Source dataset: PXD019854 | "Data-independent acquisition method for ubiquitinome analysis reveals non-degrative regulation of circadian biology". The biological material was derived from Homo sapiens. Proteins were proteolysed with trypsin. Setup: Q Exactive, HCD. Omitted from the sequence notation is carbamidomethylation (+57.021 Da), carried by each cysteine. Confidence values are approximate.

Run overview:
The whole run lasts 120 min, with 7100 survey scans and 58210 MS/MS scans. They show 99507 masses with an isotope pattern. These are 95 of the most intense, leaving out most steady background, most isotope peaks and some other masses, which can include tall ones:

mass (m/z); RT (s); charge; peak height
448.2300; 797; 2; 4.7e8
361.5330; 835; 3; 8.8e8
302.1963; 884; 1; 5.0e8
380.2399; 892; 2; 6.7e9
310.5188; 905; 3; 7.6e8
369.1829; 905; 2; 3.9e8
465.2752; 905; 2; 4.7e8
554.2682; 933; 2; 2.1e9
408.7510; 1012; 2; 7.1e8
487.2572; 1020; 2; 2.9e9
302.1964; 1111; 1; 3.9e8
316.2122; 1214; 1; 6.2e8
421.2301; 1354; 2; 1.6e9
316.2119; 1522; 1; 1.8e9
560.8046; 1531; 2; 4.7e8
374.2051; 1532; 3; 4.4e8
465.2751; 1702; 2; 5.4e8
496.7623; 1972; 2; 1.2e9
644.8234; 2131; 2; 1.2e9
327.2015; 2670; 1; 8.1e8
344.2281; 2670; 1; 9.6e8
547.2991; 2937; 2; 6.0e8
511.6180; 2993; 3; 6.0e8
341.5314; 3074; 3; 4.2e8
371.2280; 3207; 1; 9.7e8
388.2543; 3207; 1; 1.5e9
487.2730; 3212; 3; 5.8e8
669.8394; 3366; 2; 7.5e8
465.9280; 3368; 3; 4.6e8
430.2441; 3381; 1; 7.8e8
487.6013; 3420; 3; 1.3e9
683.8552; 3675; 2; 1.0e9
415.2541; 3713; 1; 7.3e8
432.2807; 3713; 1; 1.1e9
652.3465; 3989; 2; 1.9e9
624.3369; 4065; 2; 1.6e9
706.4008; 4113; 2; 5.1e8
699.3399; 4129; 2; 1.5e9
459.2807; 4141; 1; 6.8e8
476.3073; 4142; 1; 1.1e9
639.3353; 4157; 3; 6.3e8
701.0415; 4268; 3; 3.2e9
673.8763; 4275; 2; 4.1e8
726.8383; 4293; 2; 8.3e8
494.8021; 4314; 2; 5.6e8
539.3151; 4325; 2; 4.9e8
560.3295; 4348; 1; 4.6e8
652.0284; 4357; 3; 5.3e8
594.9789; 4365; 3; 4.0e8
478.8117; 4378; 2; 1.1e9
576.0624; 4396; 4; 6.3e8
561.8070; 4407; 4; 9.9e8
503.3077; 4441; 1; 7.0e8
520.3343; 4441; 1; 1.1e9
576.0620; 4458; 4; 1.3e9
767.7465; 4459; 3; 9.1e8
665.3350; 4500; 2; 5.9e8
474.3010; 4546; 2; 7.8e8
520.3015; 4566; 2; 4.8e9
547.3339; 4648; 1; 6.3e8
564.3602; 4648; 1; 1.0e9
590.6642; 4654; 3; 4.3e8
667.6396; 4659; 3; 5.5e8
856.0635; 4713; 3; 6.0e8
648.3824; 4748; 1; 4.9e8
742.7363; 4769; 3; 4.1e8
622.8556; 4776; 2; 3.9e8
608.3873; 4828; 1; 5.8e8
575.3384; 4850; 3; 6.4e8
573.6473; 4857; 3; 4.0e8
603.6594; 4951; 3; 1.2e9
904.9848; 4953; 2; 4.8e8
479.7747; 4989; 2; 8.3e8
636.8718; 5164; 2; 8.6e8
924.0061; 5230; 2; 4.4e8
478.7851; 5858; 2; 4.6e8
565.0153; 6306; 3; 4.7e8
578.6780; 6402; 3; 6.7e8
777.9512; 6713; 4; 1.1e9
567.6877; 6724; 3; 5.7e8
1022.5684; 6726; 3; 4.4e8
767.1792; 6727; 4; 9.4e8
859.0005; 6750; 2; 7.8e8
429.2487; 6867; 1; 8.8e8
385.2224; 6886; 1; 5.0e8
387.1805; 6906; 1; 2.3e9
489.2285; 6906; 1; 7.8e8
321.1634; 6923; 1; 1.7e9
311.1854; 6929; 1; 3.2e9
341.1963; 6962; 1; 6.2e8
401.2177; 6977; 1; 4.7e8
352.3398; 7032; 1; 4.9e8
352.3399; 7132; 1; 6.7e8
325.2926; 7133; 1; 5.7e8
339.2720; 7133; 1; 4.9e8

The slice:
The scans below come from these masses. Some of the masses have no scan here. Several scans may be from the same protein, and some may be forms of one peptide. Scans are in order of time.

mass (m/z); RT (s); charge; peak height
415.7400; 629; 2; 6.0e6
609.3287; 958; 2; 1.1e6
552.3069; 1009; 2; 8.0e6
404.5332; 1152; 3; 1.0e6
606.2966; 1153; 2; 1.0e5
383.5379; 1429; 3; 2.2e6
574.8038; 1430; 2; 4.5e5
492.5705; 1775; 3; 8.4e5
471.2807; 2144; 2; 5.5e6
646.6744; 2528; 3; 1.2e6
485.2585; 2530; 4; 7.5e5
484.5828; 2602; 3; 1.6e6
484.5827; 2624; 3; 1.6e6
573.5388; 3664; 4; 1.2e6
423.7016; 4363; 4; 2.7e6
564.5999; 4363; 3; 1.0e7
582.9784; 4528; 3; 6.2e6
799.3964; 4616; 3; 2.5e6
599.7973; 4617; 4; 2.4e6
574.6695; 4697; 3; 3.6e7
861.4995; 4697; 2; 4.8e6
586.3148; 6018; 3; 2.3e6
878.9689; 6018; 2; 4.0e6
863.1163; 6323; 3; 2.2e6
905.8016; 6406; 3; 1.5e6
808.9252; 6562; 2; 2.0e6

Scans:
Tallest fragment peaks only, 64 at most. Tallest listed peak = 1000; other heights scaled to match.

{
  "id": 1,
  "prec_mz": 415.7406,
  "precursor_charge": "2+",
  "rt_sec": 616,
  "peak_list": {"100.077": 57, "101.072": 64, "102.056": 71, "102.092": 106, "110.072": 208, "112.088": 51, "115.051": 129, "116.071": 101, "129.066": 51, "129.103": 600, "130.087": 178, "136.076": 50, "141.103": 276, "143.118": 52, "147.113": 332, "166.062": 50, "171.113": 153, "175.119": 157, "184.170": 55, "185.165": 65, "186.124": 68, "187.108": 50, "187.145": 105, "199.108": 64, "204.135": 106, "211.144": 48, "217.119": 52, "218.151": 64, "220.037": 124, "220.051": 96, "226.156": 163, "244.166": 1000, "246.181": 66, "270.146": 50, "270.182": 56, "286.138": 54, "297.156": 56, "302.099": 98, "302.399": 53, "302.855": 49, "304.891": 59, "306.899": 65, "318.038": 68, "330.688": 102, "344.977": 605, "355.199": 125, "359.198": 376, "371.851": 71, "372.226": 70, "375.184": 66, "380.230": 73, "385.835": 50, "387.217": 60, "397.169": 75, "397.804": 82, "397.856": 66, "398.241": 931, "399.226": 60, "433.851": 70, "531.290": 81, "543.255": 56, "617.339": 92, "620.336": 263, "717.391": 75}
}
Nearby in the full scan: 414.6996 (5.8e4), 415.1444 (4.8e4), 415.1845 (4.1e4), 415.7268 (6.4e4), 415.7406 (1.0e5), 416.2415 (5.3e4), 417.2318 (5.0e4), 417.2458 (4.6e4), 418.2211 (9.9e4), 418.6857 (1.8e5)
Putative peptide: LPSGSK(+114.04)K
Reliability: low, 55%
Alternative assignments: none found
Protein: Large ribosomal subunit protein uL2 (RPL8, P62917), if the peptide is right
Annotation: 129.103 is y1-H2O, 130.087 is y1-NH3, 147.113 is y1, 211.144 is b2, 270.182 is a3, 355.199 is b4, 359.198 is y6++, 372.226 is y2-NH3, 620.336 is y5, 717.391 is y6

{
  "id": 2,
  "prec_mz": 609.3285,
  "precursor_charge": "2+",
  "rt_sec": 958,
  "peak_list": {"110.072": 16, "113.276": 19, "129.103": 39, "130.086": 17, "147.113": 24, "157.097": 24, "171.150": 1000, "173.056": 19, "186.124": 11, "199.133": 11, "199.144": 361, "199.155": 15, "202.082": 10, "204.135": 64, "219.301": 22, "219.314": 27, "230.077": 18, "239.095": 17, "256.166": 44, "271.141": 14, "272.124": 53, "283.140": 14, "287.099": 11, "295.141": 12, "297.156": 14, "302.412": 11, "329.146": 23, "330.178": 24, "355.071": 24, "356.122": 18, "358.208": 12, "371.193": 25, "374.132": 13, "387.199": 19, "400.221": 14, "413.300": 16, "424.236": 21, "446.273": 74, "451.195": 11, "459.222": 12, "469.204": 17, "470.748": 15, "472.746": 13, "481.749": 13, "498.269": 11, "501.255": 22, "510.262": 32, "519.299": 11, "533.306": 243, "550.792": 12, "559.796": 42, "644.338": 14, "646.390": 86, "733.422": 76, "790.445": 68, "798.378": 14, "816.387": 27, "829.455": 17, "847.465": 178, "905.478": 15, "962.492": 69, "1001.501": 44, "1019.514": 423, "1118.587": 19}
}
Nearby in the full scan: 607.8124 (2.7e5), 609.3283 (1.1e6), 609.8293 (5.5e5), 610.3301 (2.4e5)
Putative peptide: VVGDGGSISK(+114.04)GK
Reliability: high, 99%
Alternative assignments: none found
Protein: Tubulin epsilon chain (TUBE1, Q9UJT0)
Annotation: 129.103 is y1-H2O, 130.086 is y1-NH3, 147.113 is y1, 157.097 is int VG, 171.150 is a2, 173.056 is int GD, 186.124 is y2-H2O, 199.144 is b2, 202.082 is int GGS, 204.135 is y2, 230.077 is int GDG, 256.166 is b3, 272.124 is int VGD, 287.099 is int GDGG, 329.146 is int VGDG, 330.178 is int SK(+114.04), 358.208 is y6-H2O++, 371.193 is b4, 387.199 is int SK(+114.04)G, 424.236 is y8++, 446.273 is y3, 472.746 is y9-H2O++, 481.749 is y9++, 501.255 is y10-H2O++, 510.262 is y10++, 533.306 is y4, 550.792 is y11-H2O++, 559.796 is y11++, 646.390 is y5, 733.422 is y6, 790.445 is y7, 829.455 is y8-H2O, 847.465 is y8, 962.492 is y9, 1001.501 is y10-H2O, 1019.514 is y10, 1118.587 is y11

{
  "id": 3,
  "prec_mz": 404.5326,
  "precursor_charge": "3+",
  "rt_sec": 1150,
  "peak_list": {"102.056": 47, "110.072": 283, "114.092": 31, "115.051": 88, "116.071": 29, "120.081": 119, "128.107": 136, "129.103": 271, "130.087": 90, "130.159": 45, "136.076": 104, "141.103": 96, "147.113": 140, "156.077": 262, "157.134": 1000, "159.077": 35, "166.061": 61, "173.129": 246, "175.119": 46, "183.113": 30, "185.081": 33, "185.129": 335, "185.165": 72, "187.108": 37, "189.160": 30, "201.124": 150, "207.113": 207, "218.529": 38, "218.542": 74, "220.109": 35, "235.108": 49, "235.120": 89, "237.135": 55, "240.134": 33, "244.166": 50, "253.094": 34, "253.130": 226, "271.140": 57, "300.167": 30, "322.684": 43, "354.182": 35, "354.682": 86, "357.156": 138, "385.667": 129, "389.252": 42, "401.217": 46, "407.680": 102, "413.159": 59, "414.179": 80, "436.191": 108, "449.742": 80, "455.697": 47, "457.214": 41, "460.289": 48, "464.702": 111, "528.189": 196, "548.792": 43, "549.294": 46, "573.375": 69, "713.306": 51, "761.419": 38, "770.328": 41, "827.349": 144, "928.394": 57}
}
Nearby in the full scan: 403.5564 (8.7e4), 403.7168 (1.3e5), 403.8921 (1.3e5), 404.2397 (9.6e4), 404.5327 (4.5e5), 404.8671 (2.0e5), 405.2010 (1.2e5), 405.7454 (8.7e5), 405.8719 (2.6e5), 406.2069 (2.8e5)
Putative peptide: AIVTGK(+114.04)DCPH
Reliability: high, 99%
Alternative assignments: none found
Protein: Engulfment and cell motility protein 2 (ELMO2, Q96JJ3)
Annotation: 110.072 is H immonium, 156.077 is y1, 157.134 is a2, 159.077 is int TG, 173.129 is int VT-CO, 183.113 is int VT-H2O, 185.129 is b2, 201.124 is int VT, 235.120 is y2-H2O, 253.130 is y2, 300.167 is int GK(+114.04), 385.667 is y5++, 401.217 is int TGK(+114.04), 413.159 is y3, 414.179 is y6++, 455.697 is y7-H2O++, 464.702 is y7++, 528.189 is y4, 770.328 is y5, 827.349 is y6, 928.394 is y7

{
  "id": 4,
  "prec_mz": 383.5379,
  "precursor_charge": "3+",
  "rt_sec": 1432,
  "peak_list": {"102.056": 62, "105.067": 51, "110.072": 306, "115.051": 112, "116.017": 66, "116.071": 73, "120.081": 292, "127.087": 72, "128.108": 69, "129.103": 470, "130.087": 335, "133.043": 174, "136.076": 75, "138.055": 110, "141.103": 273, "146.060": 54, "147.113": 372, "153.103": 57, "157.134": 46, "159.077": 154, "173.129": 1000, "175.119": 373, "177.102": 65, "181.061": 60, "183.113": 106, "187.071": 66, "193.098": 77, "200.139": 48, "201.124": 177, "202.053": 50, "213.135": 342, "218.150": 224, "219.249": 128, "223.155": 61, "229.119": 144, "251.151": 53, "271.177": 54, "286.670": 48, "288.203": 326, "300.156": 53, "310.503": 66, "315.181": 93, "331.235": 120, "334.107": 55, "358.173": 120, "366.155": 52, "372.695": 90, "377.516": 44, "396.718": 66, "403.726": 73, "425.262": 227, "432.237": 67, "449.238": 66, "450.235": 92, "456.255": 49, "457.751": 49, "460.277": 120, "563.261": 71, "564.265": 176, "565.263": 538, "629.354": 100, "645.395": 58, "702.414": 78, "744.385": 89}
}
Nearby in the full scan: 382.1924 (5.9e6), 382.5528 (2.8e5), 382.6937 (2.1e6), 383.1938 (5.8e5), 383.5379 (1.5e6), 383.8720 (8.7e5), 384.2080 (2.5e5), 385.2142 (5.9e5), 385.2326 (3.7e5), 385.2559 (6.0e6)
Putative peptide: LDAM(+15.99)K(+114.04)ELAK
Reliability: high, 99%
Alternative assignments: none found
Protein: Engulfment and cell motility protein 2 (ELMO2, Q96JJ3)
Annotation: 102.056 is E immonium, 129.103 is y1-H2O, 130.087 is y1-NH3, 147.113 is y1, 200.139 is y2-H2O, 201.124 is a2, 218.150 is y2, 229.119 is b2, 300.156 is b3, 331.235 is y3, 460.277 is y4, 702.414 is y5

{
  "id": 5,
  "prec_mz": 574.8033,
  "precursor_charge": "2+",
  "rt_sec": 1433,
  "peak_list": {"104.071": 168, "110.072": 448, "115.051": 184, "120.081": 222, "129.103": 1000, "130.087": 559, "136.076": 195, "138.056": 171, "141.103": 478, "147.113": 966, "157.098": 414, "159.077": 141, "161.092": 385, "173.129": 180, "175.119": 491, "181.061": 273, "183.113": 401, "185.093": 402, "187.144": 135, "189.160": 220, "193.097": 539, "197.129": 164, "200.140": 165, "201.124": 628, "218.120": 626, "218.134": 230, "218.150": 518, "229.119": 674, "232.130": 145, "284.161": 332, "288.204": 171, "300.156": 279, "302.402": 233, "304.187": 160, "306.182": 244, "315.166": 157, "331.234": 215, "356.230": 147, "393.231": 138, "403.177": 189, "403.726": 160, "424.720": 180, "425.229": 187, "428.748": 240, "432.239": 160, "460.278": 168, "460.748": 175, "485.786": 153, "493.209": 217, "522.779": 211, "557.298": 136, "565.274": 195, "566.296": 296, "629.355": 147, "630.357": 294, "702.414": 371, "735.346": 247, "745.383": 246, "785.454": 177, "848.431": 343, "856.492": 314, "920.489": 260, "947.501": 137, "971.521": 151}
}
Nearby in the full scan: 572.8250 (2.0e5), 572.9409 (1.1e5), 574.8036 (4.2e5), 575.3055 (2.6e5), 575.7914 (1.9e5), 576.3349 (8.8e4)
The same neutral mass as scan 4, at another charge and at about the same time. Shared peaks include scan 4's b2, b3, y1, y2, y3, y4 and y5.
Putative peptide: LDAM(+15.99)K(+114.04)ELAK
Reliability: high, 99%
Alternative assignments: none found
Protein: Engulfment and cell motility protein 2 (ELMO2, Q96JJ3)
Annotation: 129.103 is y1-H2O, 130.087 is y1-NH3, 147.113 is y1, 200.140 is y2-H2O, 201.124 is a2, 218.150 is y2, 229.119 is b2, 300.156 is b3, 331.234 is y3, 393.231 is y6-CH4SO++, 425.229 is y6++, 428.748 is y7-CH4SO++, 460.278 is y4, 460.748 is y7++, 566.296 is p-NH3++, 702.414 is y5, 785.454 is y6-CH4SO, 856.492 is y7-CH4SO, 920.489 is y7, 971.521 is y8-CH4SO

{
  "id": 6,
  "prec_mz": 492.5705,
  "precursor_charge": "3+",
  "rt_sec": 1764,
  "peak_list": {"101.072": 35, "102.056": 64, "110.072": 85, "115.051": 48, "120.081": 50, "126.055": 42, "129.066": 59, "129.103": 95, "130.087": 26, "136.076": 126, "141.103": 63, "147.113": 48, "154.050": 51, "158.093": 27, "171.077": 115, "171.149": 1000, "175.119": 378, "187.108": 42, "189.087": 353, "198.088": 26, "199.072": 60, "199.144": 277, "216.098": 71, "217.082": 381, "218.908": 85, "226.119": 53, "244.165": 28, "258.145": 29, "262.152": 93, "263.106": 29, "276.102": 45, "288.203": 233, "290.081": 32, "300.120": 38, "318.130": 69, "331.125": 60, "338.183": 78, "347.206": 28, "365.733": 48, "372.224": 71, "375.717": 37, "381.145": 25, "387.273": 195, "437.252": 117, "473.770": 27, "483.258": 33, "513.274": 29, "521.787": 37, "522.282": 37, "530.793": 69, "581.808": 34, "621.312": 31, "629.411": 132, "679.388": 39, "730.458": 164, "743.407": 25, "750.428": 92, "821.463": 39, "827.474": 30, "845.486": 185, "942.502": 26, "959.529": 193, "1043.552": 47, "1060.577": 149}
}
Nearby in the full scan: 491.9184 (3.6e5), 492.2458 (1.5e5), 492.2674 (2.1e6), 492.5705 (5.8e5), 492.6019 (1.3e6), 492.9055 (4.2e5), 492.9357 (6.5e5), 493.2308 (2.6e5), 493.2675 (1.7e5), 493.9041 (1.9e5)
Putative peptide: TDM(+15.99)QYAAK(+114.04)VYR
Reliability: high, 99%
Alternative assignments: none found
Protein: DnaJ homolog subfamily B member 14 (DNAJB14, Q8TBM8)
Annotation: 101.072 is Q immonium, 136.076 is Y immonium, 158.093 is y1-NH3, 175.119 is y1, 189.087 is a2, 199.072 is b2-H2O, 217.082 is b2, 300.120 is b3-CH4SO, 338.183 is y2, 375.717 is y5++, 437.252 is y3, 679.388 is y4, 750.428 is y5, 821.463 is y6

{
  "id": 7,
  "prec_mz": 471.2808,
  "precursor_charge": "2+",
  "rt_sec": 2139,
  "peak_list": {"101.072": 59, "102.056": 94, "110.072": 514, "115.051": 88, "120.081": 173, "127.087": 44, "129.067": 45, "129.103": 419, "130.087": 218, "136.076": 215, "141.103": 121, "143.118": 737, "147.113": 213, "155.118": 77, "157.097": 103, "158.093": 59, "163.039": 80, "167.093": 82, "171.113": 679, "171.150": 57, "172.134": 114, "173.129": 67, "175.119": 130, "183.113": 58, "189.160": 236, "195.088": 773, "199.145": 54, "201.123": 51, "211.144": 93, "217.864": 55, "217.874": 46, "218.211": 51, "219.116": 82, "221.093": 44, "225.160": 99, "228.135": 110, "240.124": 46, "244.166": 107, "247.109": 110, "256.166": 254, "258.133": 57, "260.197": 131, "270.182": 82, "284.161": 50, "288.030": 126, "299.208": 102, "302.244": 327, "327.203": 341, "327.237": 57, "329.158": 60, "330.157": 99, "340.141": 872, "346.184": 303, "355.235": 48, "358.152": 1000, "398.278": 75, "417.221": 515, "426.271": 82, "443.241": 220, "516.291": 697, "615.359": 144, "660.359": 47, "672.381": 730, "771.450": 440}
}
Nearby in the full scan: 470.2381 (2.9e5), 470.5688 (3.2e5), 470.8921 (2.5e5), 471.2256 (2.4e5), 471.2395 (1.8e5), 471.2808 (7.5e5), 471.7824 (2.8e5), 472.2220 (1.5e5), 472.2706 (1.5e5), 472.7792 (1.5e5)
Putative peptide: AVVGVVAGGGR
Reliability: high, 99%
Alternative assignments: none found
Protein: Large ribosomal subunit protein uL2 (RPL8, P62917)
Annotation: 143.118 is a2, 158.093 is y1-NH3, 171.113 is b2, 175.119 is y1, 228.135 is int VAG, 256.166 is int VVG, 270.182 is b3, 299.208 is a4, 327.203 is b4, 329.158 is y4-NH3, 346.184 is y4, 355.235 is int VVGV, 398.278 is a5, 417.221 is y5, 426.271 is b5, 516.291 is y6, 615.359 is y7, 672.381 is y8, 771.450 is y9

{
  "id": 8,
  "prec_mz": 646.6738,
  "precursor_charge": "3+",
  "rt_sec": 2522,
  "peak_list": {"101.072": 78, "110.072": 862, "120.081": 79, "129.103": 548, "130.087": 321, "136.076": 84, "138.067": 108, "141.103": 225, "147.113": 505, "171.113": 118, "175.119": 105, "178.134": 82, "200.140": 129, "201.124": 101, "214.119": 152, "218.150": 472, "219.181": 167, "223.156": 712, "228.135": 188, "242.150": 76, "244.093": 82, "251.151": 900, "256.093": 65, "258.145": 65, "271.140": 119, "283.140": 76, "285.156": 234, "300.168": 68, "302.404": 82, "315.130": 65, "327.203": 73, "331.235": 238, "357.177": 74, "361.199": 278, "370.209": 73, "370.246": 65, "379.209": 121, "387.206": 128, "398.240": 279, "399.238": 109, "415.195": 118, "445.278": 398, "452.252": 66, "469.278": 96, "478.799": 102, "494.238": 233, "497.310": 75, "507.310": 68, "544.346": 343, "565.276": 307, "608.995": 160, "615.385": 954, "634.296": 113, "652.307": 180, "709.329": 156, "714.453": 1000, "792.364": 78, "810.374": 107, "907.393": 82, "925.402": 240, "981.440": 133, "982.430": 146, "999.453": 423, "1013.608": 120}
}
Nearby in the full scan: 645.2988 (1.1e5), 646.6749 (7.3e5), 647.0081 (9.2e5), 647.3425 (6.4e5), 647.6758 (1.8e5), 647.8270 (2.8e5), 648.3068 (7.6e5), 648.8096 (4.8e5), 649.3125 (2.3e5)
Putative peptide: HLQDASGTDGK(+114.04)VAVNLAK
Reliability: high, 99%
Alternative assignments: none found
Protein: Protein GPR108 (GPR108, Q9NPR9)
Annotation: 101.072 is Q immonium, 110.072 is H immonium, 129.103 is y1-H2O, 130.087 is y1-NH3, 147.113 is y1, 171.113 is int VA, 200.140 is y2-H2O, 201.124 is y2-NH3, 214.119 is int VN, 218.150 is y2, 223.156 is a2, 228.135 is int NL, 242.150 is int LQ, 244.093 is int QD, 251.151 is b2, 283.140 is b5++, 285.156 is int AVN, 300.168 is int GK(+114.04), 315.130 is int QDA, 327.203 is int VNL, 331.235 is y3, 357.177 is int LQD, 361.199 is b3-H2O, 379.209 is b3, 398.240 is int AVNL, 399.238 is int GK(+114.04)V, 415.195 is int DGK(+114.04), 445.278 is y4, 478.799 is y8++, 494.238 is b4, 507.310 is y9++, 544.346 is y5, 565.276 is b5, 615.385 is y6, 634.296 is b6-H2O, 652.307 is b6, 709.329 is b7, 714.453 is y7, 792.364 is b8-H2O, 810.374 is b8, 907.393 is b9-H2O, 925.402 is b9, 982.430 is b10, 1013.608 is y9

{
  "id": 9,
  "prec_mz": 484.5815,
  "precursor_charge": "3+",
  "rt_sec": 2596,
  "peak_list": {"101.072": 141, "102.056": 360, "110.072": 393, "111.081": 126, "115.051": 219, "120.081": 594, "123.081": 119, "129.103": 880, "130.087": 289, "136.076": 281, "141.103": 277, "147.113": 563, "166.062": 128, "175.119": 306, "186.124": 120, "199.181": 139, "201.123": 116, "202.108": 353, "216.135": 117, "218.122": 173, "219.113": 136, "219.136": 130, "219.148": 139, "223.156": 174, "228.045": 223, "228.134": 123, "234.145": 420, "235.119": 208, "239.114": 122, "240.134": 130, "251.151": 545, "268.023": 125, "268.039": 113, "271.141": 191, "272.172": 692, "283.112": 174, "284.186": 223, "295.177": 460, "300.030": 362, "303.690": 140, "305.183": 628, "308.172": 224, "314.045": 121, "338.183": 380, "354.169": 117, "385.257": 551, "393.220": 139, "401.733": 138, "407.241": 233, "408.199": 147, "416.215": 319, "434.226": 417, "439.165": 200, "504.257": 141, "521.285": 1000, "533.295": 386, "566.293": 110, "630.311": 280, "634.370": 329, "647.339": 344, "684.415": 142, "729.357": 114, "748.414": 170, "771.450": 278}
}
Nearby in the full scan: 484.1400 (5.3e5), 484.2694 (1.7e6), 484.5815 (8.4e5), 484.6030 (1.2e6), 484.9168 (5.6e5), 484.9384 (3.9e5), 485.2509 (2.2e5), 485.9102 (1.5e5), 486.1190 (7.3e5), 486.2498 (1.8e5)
Putative peptide: M(+15.99)YQLESGK(+114.04)LPR
Reliability: high, 99%
Alternative assignments: none found
Protein: TBC1 domain family member 7 (TBC1D7, Q9P0N9)
Annotation: 101.072 is Q immonium, 102.056 is E immonium, 136.076 is Y immonium, 175.119 is y1, 272.172 is y2, 283.112 is a2, 385.257 is y3, 439.165 is b3, 630.311 is b10-H2O++, 684.415 is y5, 771.450 is y6

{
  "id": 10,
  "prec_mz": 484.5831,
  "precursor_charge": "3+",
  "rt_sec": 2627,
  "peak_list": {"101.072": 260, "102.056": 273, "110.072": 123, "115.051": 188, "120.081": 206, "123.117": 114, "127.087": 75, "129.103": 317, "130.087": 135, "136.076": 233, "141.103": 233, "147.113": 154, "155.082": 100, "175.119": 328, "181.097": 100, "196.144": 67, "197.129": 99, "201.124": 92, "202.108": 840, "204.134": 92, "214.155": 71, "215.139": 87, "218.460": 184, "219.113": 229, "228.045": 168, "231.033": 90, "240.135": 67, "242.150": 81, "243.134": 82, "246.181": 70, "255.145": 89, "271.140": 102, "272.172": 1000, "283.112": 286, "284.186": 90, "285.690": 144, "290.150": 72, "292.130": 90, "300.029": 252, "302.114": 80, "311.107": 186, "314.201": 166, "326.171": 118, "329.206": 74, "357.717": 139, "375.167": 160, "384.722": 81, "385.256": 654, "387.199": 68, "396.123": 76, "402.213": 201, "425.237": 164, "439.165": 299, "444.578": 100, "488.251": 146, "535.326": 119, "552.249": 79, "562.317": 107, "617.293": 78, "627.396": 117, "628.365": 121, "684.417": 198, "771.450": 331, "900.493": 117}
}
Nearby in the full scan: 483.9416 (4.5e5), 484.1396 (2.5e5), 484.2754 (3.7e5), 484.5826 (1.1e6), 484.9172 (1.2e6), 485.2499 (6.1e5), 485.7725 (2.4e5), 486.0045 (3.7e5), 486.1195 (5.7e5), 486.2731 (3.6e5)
The same precursor as scan 9. Recurring here: that scan's b3, y1, y2, y3, y5 and y6.
Putative peptide: M(+15.99)YQLESGK(+114.04)LPR
Reliability: high, 99%
Alternative assignments: none found
Protein: TBC1 domain family member 7 (TBC1D7, Q9P0N9)
Annotation: 101.072 is Q immonium, 102.056 is E immonium, 136.076 is Y immonium, 175.119 is y1, 255.145 is y2-NH3, 272.172 is y2, 283.112 is a2, 311.107 is b2, 314.201 is y4++, 375.167 is b3-CH4SO, 385.256 is y3, 387.199 is int SGK(+114.04), 439.165 is b3, 488.251 is b4-CH4SO, 552.249 is b4, 562.317 is y9-H2O++, 617.293 is b5-CH4SO, 627.396 is y4, 684.417 is y5, 771.450 is y6, 900.493 is y7

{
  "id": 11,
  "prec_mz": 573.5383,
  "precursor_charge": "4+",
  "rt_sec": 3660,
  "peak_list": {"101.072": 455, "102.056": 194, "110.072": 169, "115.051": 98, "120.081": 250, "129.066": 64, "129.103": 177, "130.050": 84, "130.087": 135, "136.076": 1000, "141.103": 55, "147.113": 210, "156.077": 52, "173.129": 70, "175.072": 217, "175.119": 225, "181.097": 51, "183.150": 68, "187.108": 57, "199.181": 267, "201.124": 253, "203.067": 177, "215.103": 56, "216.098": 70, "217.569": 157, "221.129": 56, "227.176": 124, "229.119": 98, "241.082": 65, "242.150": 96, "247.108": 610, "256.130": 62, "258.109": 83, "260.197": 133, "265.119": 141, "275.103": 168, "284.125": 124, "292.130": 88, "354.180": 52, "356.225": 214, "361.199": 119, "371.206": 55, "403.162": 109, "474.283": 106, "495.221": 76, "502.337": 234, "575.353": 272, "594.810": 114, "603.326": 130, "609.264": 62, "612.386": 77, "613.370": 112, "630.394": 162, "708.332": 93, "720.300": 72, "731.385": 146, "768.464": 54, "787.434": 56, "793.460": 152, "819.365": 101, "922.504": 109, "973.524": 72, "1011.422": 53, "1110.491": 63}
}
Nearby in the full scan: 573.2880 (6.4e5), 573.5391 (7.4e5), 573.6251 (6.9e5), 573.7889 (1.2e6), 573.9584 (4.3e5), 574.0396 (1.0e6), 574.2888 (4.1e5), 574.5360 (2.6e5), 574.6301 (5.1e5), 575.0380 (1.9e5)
Putative peptide: EYQNVHEEVLQEYQK(+114.04)IK
Reliability: fairly high, 90%
Alternative assignments: none found
Protein: RNA polymerase II elongation factor ELL2 (ELL2, O00472)
Annotation: 101.072 is Q immonium, 102.056 is a1, 110.072 is H immonium, 129.103 is y1-H2O, 130.087 is y1-NH3, 136.076 is Y immonium, 147.113 is y1, 260.197 is y2, 265.119 is a2, 275.103 is b2-H2O, 403.162 is b3-H2O, 495.221 is int VHEE, 502.337 is y3, 612.386 is y4-H2O, 613.370 is y4-NH3, 630.394 is y4, 793.460 is y5, 922.504 is y6, 1011.422 is b8-H2O, 1110.491 is b9-H2O

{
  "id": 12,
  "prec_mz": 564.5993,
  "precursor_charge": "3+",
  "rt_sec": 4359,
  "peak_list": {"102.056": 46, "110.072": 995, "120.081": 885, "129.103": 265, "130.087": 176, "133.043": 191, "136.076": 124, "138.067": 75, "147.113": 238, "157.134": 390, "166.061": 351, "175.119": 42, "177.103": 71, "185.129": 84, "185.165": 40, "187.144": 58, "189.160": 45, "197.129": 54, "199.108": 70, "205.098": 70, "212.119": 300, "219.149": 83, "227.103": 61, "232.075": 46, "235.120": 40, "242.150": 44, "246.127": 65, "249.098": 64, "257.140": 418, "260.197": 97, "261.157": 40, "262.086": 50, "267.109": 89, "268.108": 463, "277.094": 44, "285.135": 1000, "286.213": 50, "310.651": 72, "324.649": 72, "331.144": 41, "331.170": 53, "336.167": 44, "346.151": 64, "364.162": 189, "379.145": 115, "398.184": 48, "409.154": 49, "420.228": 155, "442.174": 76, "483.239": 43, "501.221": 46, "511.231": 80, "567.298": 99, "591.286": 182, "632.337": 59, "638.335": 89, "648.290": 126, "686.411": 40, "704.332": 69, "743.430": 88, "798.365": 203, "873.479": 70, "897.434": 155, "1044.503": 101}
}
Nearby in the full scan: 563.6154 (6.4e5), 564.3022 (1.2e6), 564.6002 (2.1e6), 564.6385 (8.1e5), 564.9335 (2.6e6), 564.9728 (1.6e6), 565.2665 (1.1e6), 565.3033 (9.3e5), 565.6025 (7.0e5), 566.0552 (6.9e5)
Putative peptide: FHPEHFVCAFCLK
Reliability: high, 99%
Alternative assignments: none found
Protein: Paxillin (PXN, P49023)
Annotation: 102.056 is E immonium, 110.072 is H immonium, 120.081 is F immonium, 129.103 is y1-H2O, 130.087 is y1-NH3, 133.043 is C(cam) immonium, 147.113 is y1, 199.108 is int PE-CO, 227.103 is int PE, 232.075 is int CA, 235.120 is int HP, 249.098 is int EH-H2O, 257.140 is a2, 260.197 is y2, 267.109 is int EH, 285.135 is b2, 324.649 is b5++, 331.144 is int VCA, 346.151 is int HPE-H2O, 364.162 is int HPE, 379.145 is int CAF, 398.184 is b6++, 420.228 is y3, 483.239 is a4, 501.221 is int HPEH, 511.231 is b4, 567.298 is y4, 591.286 is y9++, 638.335 is y5, 648.290 is b5, 704.332 is y11++, 798.365 is y6, 897.434 is y7, 1044.503 is y8

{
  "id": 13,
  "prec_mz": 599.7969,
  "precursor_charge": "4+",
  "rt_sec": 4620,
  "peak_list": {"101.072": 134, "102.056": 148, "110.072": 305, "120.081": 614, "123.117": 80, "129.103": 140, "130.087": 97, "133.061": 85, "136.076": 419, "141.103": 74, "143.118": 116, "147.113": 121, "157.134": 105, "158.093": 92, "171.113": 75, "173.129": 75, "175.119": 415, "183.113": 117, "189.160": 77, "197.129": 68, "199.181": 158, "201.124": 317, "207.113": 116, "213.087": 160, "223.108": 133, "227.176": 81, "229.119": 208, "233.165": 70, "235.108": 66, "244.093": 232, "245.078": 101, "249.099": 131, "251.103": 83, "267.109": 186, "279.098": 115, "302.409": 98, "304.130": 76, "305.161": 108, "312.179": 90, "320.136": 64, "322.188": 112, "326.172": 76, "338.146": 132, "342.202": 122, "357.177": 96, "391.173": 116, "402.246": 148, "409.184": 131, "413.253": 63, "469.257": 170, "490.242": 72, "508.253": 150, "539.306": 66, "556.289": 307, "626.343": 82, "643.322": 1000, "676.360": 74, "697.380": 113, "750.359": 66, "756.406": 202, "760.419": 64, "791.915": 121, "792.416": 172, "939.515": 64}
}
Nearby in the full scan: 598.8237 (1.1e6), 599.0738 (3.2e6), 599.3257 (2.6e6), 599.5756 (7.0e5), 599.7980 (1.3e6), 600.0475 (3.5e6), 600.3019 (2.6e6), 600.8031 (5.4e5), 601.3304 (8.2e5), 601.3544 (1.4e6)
Putative peptide: EHAAVNQK(+114.04)GIYDEAISSFFR
Reliability: high, 99%
Alternative assignments: none found
Protein: Tubulin epsilon chain (TUBE1, Q9UJT0)
Annotation: 101.072 is Q immonium, 102.056 is a1, 110.072 is H immonium, 120.081 is F immonium, 136.076 is Y immonium, 143.118 is int AV-CO, 158.093 is y1-NH3, 171.113 is int AV, 173.129 is int IS-CO, 175.119 is y1, 183.113 is int IS-H2O, 201.124 is int IS, 207.113 is int SF-CO, 235.108 is int SF, 245.078 is int DE, 249.099 is b2-H2O, 251.103 is int YD-CO, 267.109 is b2, 279.098 is int YD, 305.161 is y2-NH3, 320.136 is b3-H2O, 322.188 is y2, 338.146 is b3, 391.173 is b4-H2O, 409.184 is b4, 413.253 is int K(+114.04)GI, 469.257 is y3, 490.242 is b5-H2O, 508.253 is b5, 556.289 is y4, 643.322 is y5, 750.359 is b7, 756.406 is y6

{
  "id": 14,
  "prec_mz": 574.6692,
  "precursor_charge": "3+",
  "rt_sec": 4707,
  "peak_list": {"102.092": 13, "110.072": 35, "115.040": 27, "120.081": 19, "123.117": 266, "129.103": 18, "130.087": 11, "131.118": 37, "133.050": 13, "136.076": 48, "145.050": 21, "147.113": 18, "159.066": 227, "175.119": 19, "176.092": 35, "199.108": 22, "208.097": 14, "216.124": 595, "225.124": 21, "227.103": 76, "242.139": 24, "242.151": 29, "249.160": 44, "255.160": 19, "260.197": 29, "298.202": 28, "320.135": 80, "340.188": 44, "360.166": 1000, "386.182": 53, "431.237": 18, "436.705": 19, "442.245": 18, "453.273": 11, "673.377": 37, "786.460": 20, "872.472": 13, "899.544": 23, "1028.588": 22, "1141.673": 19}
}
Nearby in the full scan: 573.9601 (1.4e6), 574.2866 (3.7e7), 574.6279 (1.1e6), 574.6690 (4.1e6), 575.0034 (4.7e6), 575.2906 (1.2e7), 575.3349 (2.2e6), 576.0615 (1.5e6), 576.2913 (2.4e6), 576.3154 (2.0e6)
Putative peptide: IQPEILELIK(+114.04)QQR
Reliability: high, 99%
Alternative assignments: none found
Protein: Engulfment and cell motility protein 2 (ELMO2, Q96JJ3) (or a close relative)
Annotation: 175.119 is y1, 216.124 is y3++, 225.124 is b2-NH3, 242.151 is b2, 340.188 is int PEI, 431.237 is y3, 453.273 is int PEIL, 673.377 is y4, 786.460 is y5, 899.544 is y6, 1028.588 is y7, 1141.673 is y8

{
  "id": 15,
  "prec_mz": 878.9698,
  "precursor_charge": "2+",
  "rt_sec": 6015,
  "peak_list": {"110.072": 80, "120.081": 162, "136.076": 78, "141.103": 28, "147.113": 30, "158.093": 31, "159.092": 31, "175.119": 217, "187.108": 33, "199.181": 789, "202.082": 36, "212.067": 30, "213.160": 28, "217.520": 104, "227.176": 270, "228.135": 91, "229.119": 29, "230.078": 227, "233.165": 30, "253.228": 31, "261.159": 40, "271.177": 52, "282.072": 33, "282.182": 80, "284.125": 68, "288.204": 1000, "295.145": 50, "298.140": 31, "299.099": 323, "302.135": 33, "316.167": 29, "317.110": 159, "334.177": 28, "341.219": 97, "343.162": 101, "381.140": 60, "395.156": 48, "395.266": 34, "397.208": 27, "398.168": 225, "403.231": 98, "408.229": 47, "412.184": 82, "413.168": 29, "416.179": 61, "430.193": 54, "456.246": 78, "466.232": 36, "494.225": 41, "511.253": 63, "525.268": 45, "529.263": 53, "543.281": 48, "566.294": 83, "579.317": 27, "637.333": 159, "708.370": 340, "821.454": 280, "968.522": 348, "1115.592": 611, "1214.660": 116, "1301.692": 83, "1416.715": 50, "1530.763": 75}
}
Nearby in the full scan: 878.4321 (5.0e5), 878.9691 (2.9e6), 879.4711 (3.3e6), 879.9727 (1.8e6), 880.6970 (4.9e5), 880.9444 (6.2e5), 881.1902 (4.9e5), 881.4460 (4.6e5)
Putative peptide: LINDSVFFLAAYDLR
Reliability: high, 99%
Alternative assignments: none found
Protein: Tubulin-specific chaperone C (TBCC, Q15814)
Annotation: 120.081 is F immonium, 136.076 is Y immonium, 158.093 is y1-NH3, 175.119 is y1, 187.108 is int SV, 199.181 is a2, 202.082 is int ND-CO, 227.176 is b2, 228.135 is int IN, 229.119 is int DL, 230.078 is int ND, 233.165 is int FL-CO, 261.159 is int FL, 271.177 is y2-NH3, 284.125 is int DSV-H2O, 288.204 is y2, 295.145 is int FF, 299.099 is int NDS-H2O, 302.135 is int DSV, 316.167 is int SVF-H2O, 317.110 is int NDS, 334.177 is int SVF, 341.219 is b3, 343.162 is int IND, 403.231 is y3, 408.229 is int FFL, 416.179 is int NDSV, 430.193 is int INDS, 456.246 is b4, 525.268 is b5-H2O, 543.281 is b5, 566.294 is y4, 637.333 is y5, 708.370 is y6, 821.454 is y7, 968.522 is y8, 1115.592 is y9, 1214.660 is y10, 1301.692 is y11, 1416.715 is y12, 1530.763 is y13

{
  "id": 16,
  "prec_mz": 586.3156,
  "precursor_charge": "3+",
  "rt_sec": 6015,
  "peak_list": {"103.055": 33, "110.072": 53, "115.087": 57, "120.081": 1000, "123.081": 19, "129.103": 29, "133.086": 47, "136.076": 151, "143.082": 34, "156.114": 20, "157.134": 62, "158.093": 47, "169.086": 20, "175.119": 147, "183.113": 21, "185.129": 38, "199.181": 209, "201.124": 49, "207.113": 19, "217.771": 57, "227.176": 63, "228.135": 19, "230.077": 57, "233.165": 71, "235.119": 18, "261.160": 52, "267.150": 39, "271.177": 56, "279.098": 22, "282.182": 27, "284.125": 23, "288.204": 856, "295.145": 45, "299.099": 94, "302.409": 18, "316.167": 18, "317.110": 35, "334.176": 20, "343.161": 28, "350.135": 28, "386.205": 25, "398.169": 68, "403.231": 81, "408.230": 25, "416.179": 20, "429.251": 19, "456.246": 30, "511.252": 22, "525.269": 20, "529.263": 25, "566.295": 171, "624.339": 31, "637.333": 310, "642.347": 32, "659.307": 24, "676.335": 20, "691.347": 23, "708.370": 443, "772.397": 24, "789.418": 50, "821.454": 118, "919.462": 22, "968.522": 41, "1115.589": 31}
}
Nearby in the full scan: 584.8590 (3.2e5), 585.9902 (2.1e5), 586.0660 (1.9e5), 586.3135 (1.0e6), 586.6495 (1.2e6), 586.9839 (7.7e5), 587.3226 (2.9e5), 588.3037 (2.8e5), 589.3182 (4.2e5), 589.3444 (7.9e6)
The same neutral mass as scan 15, at another charge and at about the same time. Recurring here: that scan's y2, y3, y4, y5, y6, y7, y8 and y9.
Putative peptide: LINDSVFFLAAYDLR
Reliability: high, 99%
Alternative assignments: none found
Protein: Tubulin-specific chaperone C (TBCC, Q15814)
Annotation: 115.087 is int AA-CO, 120.081 is F immonium, 136.076 is Y immonium, 143.082 is int AA, 157.134 is int LA-CO, 158.093 is y1-NH3, 175.119 is y1, 185.129 is int LA, 199.181 is a2, 227.176 is b2, 228.135 is int IN, 230.077 is int ND, 233.165 is int FL-CO, 261.160 is int FL, 267.150 is int FF-CO, 271.177 is y2-NH3, 279.098 is int YD, 288.204 is y2, 295.145 is int FF, 299.099 is int NDS-H2O, 316.167 is int SVF-H2O, 317.110 is int NDS, 334.176 is int SVF, 343.161 is int IND, 350.135 is int AYD, 386.205 is y3-NH3, 403.231 is y3, 408.230 is int FFL, 416.179 is int NDSV, 456.246 is b4, 525.269 is b5-H2O, 566.295 is y4, 624.339 is b6-H2O, 637.333 is y5, 642.347 is b6, 691.347 is y6-NH3, 708.370 is y6, 772.397 is b7-NH3, 789.418 is b7, 821.454 is y7, 919.462 is b8-NH3, 968.522 is y8, 1115.589 is y9

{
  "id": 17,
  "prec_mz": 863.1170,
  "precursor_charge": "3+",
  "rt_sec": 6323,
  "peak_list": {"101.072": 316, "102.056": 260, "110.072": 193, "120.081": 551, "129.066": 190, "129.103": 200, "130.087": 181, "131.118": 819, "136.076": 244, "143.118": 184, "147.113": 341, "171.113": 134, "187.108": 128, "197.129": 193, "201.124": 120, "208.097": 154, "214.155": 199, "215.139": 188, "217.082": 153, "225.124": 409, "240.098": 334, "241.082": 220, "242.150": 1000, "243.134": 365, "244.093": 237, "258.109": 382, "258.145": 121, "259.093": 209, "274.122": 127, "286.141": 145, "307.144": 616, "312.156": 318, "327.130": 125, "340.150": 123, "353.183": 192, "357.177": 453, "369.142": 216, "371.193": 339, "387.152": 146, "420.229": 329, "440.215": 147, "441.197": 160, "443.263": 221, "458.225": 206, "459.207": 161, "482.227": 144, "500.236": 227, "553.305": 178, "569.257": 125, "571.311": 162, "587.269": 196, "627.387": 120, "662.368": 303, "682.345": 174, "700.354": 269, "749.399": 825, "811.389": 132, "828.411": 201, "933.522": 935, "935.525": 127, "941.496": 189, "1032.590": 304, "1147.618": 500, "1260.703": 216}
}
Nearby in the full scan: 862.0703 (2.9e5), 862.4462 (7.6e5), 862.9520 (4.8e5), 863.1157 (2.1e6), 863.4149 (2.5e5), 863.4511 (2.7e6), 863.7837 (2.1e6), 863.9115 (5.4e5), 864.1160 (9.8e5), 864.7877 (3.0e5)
Putative peptide: LQDTLEQIEEQLDVALSK(+114.04)ICK
Reliability: high, 99%
Alternative assignments: none found
Protein: Syndetin (VPS50, Q96JG6)
Annotation: 101.072 is Q immonium, 102.056 is E immonium, 129.103 is y1-H2O, 130.087 is y1-NH3, 143.118 is int VA-CO, 147.113 is y1, 171.113 is int VA, 197.129 is int TL-H2O, 201.124 is int LS, 214.155 is a2, 215.139 is int TL, 217.082 is int DT, 225.124 is b2-NH3, 240.098 is int EQ-H2O, 241.082 is int EE-H2O, 242.150 is b2, 243.134 is int LE, 244.093 is int QD, 258.109 is int EQ, 259.093 is int EE, 274.122 is int IC, 286.141 is int DVA, 307.144 is y2, 340.150 is b3-NH3, 353.183 is int LEQ-H2O, 357.177 is b3, 369.142 is int EEQ-H2O, 371.193 is int LEQ, 387.152 is int EEQ, 420.229 is y3, 440.215 is b4-H2O, 441.197 is b4-NH3, 443.263 is int LSK(+114.04), 458.225 is b4, 459.207 is int DTLE, 500.236 is int EQIE, 553.305 is b5-H2O, 571.311 is b5, 662.368 is y4, 682.345 is b6-H2O, 700.354 is b6, 749.399 is y5, 811.389 is b7-NH3, 828.411 is b7, 933.522 is y7, 941.496 is b8, 1032.590 is y8, 1147.618 is y9, 1260.703 is y10

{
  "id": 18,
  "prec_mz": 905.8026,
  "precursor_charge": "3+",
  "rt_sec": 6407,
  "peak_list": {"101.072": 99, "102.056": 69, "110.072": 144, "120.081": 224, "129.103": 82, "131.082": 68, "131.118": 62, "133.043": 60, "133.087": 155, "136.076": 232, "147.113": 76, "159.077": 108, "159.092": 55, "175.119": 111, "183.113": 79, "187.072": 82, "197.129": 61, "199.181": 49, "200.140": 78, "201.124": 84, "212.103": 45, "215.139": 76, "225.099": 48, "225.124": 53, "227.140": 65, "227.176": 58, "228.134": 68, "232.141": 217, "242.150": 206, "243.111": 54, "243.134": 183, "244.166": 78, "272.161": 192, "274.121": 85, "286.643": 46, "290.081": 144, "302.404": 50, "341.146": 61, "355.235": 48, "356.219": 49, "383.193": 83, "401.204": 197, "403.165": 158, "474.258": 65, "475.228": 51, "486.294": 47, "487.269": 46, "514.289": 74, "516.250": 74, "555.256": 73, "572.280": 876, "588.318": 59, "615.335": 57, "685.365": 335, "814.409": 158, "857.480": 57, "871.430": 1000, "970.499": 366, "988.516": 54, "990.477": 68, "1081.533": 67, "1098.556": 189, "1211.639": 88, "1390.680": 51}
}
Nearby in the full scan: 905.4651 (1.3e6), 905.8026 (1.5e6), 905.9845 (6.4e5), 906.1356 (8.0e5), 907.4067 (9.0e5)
Putative peptide: SAIELTK(+114.04)MLCEILQVGELPNEGR selected as M+1
Reliability: high, 99%
Alternative assignments: none found
Protein: Engulfment and cell motility protein 2 (ELMO2, Q96JJ3)
Annotation: 101.072 is Q immonium, 102.056 is E immonium, 131.082 is a2, 133.043 is C(cam) immonium, 159.077 is b2, 175.119 is y1, 187.072 is int GE, 197.129 is int LT-H2O, 199.181 is int IL-CO, 200.140 is int QV-CO, 212.103 is int PN, 215.139 is int LT, 225.124 is int IE-H2O, 227.176 is int IL, 228.134 is int QV, 232.141 is y2, 242.150 is int LQ, 243.134 is int IE, 244.166 is a3, 272.161 is b3, 274.121 is int LC, 286.643 is y5++, 290.081 is int CE, 341.146 is int PNE, 355.235 is int ILQ, 356.219 is int IEL, 383.193 is b4-H2O, 401.204 is b4, 403.165 is int LCE, 475.228 is y4, 486.294 is a5, 487.269 is int K(+114.04)ML, 514.289 is b5, 516.250 is int LCEI, 555.256 is y5-NH3, 572.280 is y5, 588.318 is int LTK(+114.04)M, 615.335 is b6, 685.365 is y6, 814.409 is y7, 857.480 is b7, 871.430 is y8, 970.499 is y9, 988.516 is b8, 1081.533 is y10-NH3, 1098.556 is y10, 1211.639 is y11, 1390.680 is b11

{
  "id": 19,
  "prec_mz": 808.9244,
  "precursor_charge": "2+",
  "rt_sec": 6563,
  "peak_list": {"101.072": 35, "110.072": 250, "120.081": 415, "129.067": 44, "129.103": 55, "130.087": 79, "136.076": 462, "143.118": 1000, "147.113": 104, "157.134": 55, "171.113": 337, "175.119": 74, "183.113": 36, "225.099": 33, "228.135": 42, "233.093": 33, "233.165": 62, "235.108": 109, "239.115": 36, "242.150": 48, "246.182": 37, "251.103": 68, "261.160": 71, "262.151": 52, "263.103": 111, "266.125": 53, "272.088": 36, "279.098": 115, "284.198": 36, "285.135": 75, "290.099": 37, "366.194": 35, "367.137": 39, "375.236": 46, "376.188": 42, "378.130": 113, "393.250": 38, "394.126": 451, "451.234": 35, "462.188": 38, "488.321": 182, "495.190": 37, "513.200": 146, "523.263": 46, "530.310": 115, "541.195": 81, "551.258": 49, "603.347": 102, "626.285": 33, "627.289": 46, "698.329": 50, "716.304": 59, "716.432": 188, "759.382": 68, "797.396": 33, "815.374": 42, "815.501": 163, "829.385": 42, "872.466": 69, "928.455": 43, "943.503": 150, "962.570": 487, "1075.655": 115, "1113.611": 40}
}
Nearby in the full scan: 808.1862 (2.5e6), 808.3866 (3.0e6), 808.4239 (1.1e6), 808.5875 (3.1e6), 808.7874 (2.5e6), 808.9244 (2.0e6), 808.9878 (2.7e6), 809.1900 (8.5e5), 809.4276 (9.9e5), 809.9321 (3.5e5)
Putative peptide: YDDFIFVLDIISR selected as M+1
Reliability: high, 99%
Alternative assignments: none found
Protein: Syndetin (VPS50, Q96JG6)
Annotation: 120.081 is F immonium, 136.076 is Y immonium, 175.119 is y1, 233.165 is int FI-CO, 235.108 is int DF-CO, 251.103 is a2, 261.160 is int FI, 262.151 is y2, 263.103 is int DF, 279.098 is b2, 375.236 is y3, 376.188 is int DFI, 378.130 is int DDF, 394.126 is b3, 488.321 is y4, 513.200 is a4, 541.195 is b4, 603.347 is y5, 716.432 is y6, 815.501 is y7, 962.570 is y8, 1075.655 is y9

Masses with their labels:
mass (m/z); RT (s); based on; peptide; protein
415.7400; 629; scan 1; LPSGSK(+114.04)K (uncertain); RPL8, if the peptide is right
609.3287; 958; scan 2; VVGDGGSISK(+114.04)GK; TUBE1
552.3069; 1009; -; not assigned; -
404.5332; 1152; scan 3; AIVTGK(+114.04)DCPH; ELMO2
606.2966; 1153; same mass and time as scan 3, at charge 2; AIVTGK(+114.04)DCPH; ELMO2
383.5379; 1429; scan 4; LDAM(+15.99)K(+114.04)ELAK; ELMO2
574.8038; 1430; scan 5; LDAM(+15.99)K(+114.04)ELAK; ELMO2
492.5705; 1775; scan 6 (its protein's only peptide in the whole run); TDM(+15.99)QYAAK(+114.04)VYR; DNAJB14 (rests on one peptide)
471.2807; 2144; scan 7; AVVGVVAGGGR; RPL8
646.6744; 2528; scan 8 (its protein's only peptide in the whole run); HLQDASGTDGK(+114.04)VAVNLAK; GPR108 (rests on one peptide)
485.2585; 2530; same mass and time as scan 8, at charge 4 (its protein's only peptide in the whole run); HLQDASGTDGK(+114.04)VAVNLAK; GPR108 (rests on one peptide)
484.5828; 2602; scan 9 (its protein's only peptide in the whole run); M(+15.99)YQLESGK(+114.04)LPR; TBC1D7 (rests on one peptide)
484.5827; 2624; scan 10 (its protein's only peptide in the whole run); M(+15.99)YQLESGK(+114.04)LPR; TBC1D7 (rests on one peptide)
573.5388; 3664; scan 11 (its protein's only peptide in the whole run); EYQNVHEEVLQEYQK(+114.04)IK; ELL2 (rests on one peptide)
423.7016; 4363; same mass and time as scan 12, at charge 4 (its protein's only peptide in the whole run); FHPEHFVCAFCLK; PXN (rests on one peptide)
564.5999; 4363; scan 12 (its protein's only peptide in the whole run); FHPEHFVCAFCLK; PXN (rests on one peptide)
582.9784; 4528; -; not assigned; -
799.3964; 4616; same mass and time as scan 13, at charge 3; EHAAVNQK(+114.04)GIYDEAISSFFR; TUBE1
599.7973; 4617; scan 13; EHAAVNQK(+114.04)GIYDEAISSFFR; TUBE1
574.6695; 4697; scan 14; IQPEILELIK(+114.04)QQR; ELMO2 (or a close relative)
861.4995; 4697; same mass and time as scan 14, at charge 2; IQPEILELIK(+114.04)QQR; ELMO2 (or a close relative)
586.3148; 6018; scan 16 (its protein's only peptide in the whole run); LINDSVFFLAAYDLR; TBCC (rests on one peptide)
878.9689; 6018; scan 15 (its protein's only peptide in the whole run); LINDSVFFLAAYDLR; TBCC (rests on one peptide)
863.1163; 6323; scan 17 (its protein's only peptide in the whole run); LQDTLEQIEEQLDVALSK(+114.04)ICK; VPS50 (rests on one peptide)
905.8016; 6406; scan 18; SAIELTK(+114.04)MLCEILQVGELPNEGR selected as M+1; ELMO2
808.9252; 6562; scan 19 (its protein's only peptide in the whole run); YDDFIFVLDIISR selected as M+1; VPS50 (rests on one peptide)

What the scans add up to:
- Scans 2 and 13: 2 peptides of Tubulin epsilon chain (TUBE1, Q9UJT0). These scans cover residues 27-46 and 52-63 of its 475 residues.
- Scans 3, 4, 5, 14 and 18: 4 peptides of Engulfment and cell motility protein 2 (ELMO2, Q96JJ3). These scans cover residues 101-109, 409-431, 533-545 and 608-617 of its 720 residues. 1 of the peptides could also come from a close relative.
- Scans 17 and 19: 2 peptides of Syndetin (VPS50, Q96JG6). These scans cover residues 226-246 and 409-421 of its 964 residues.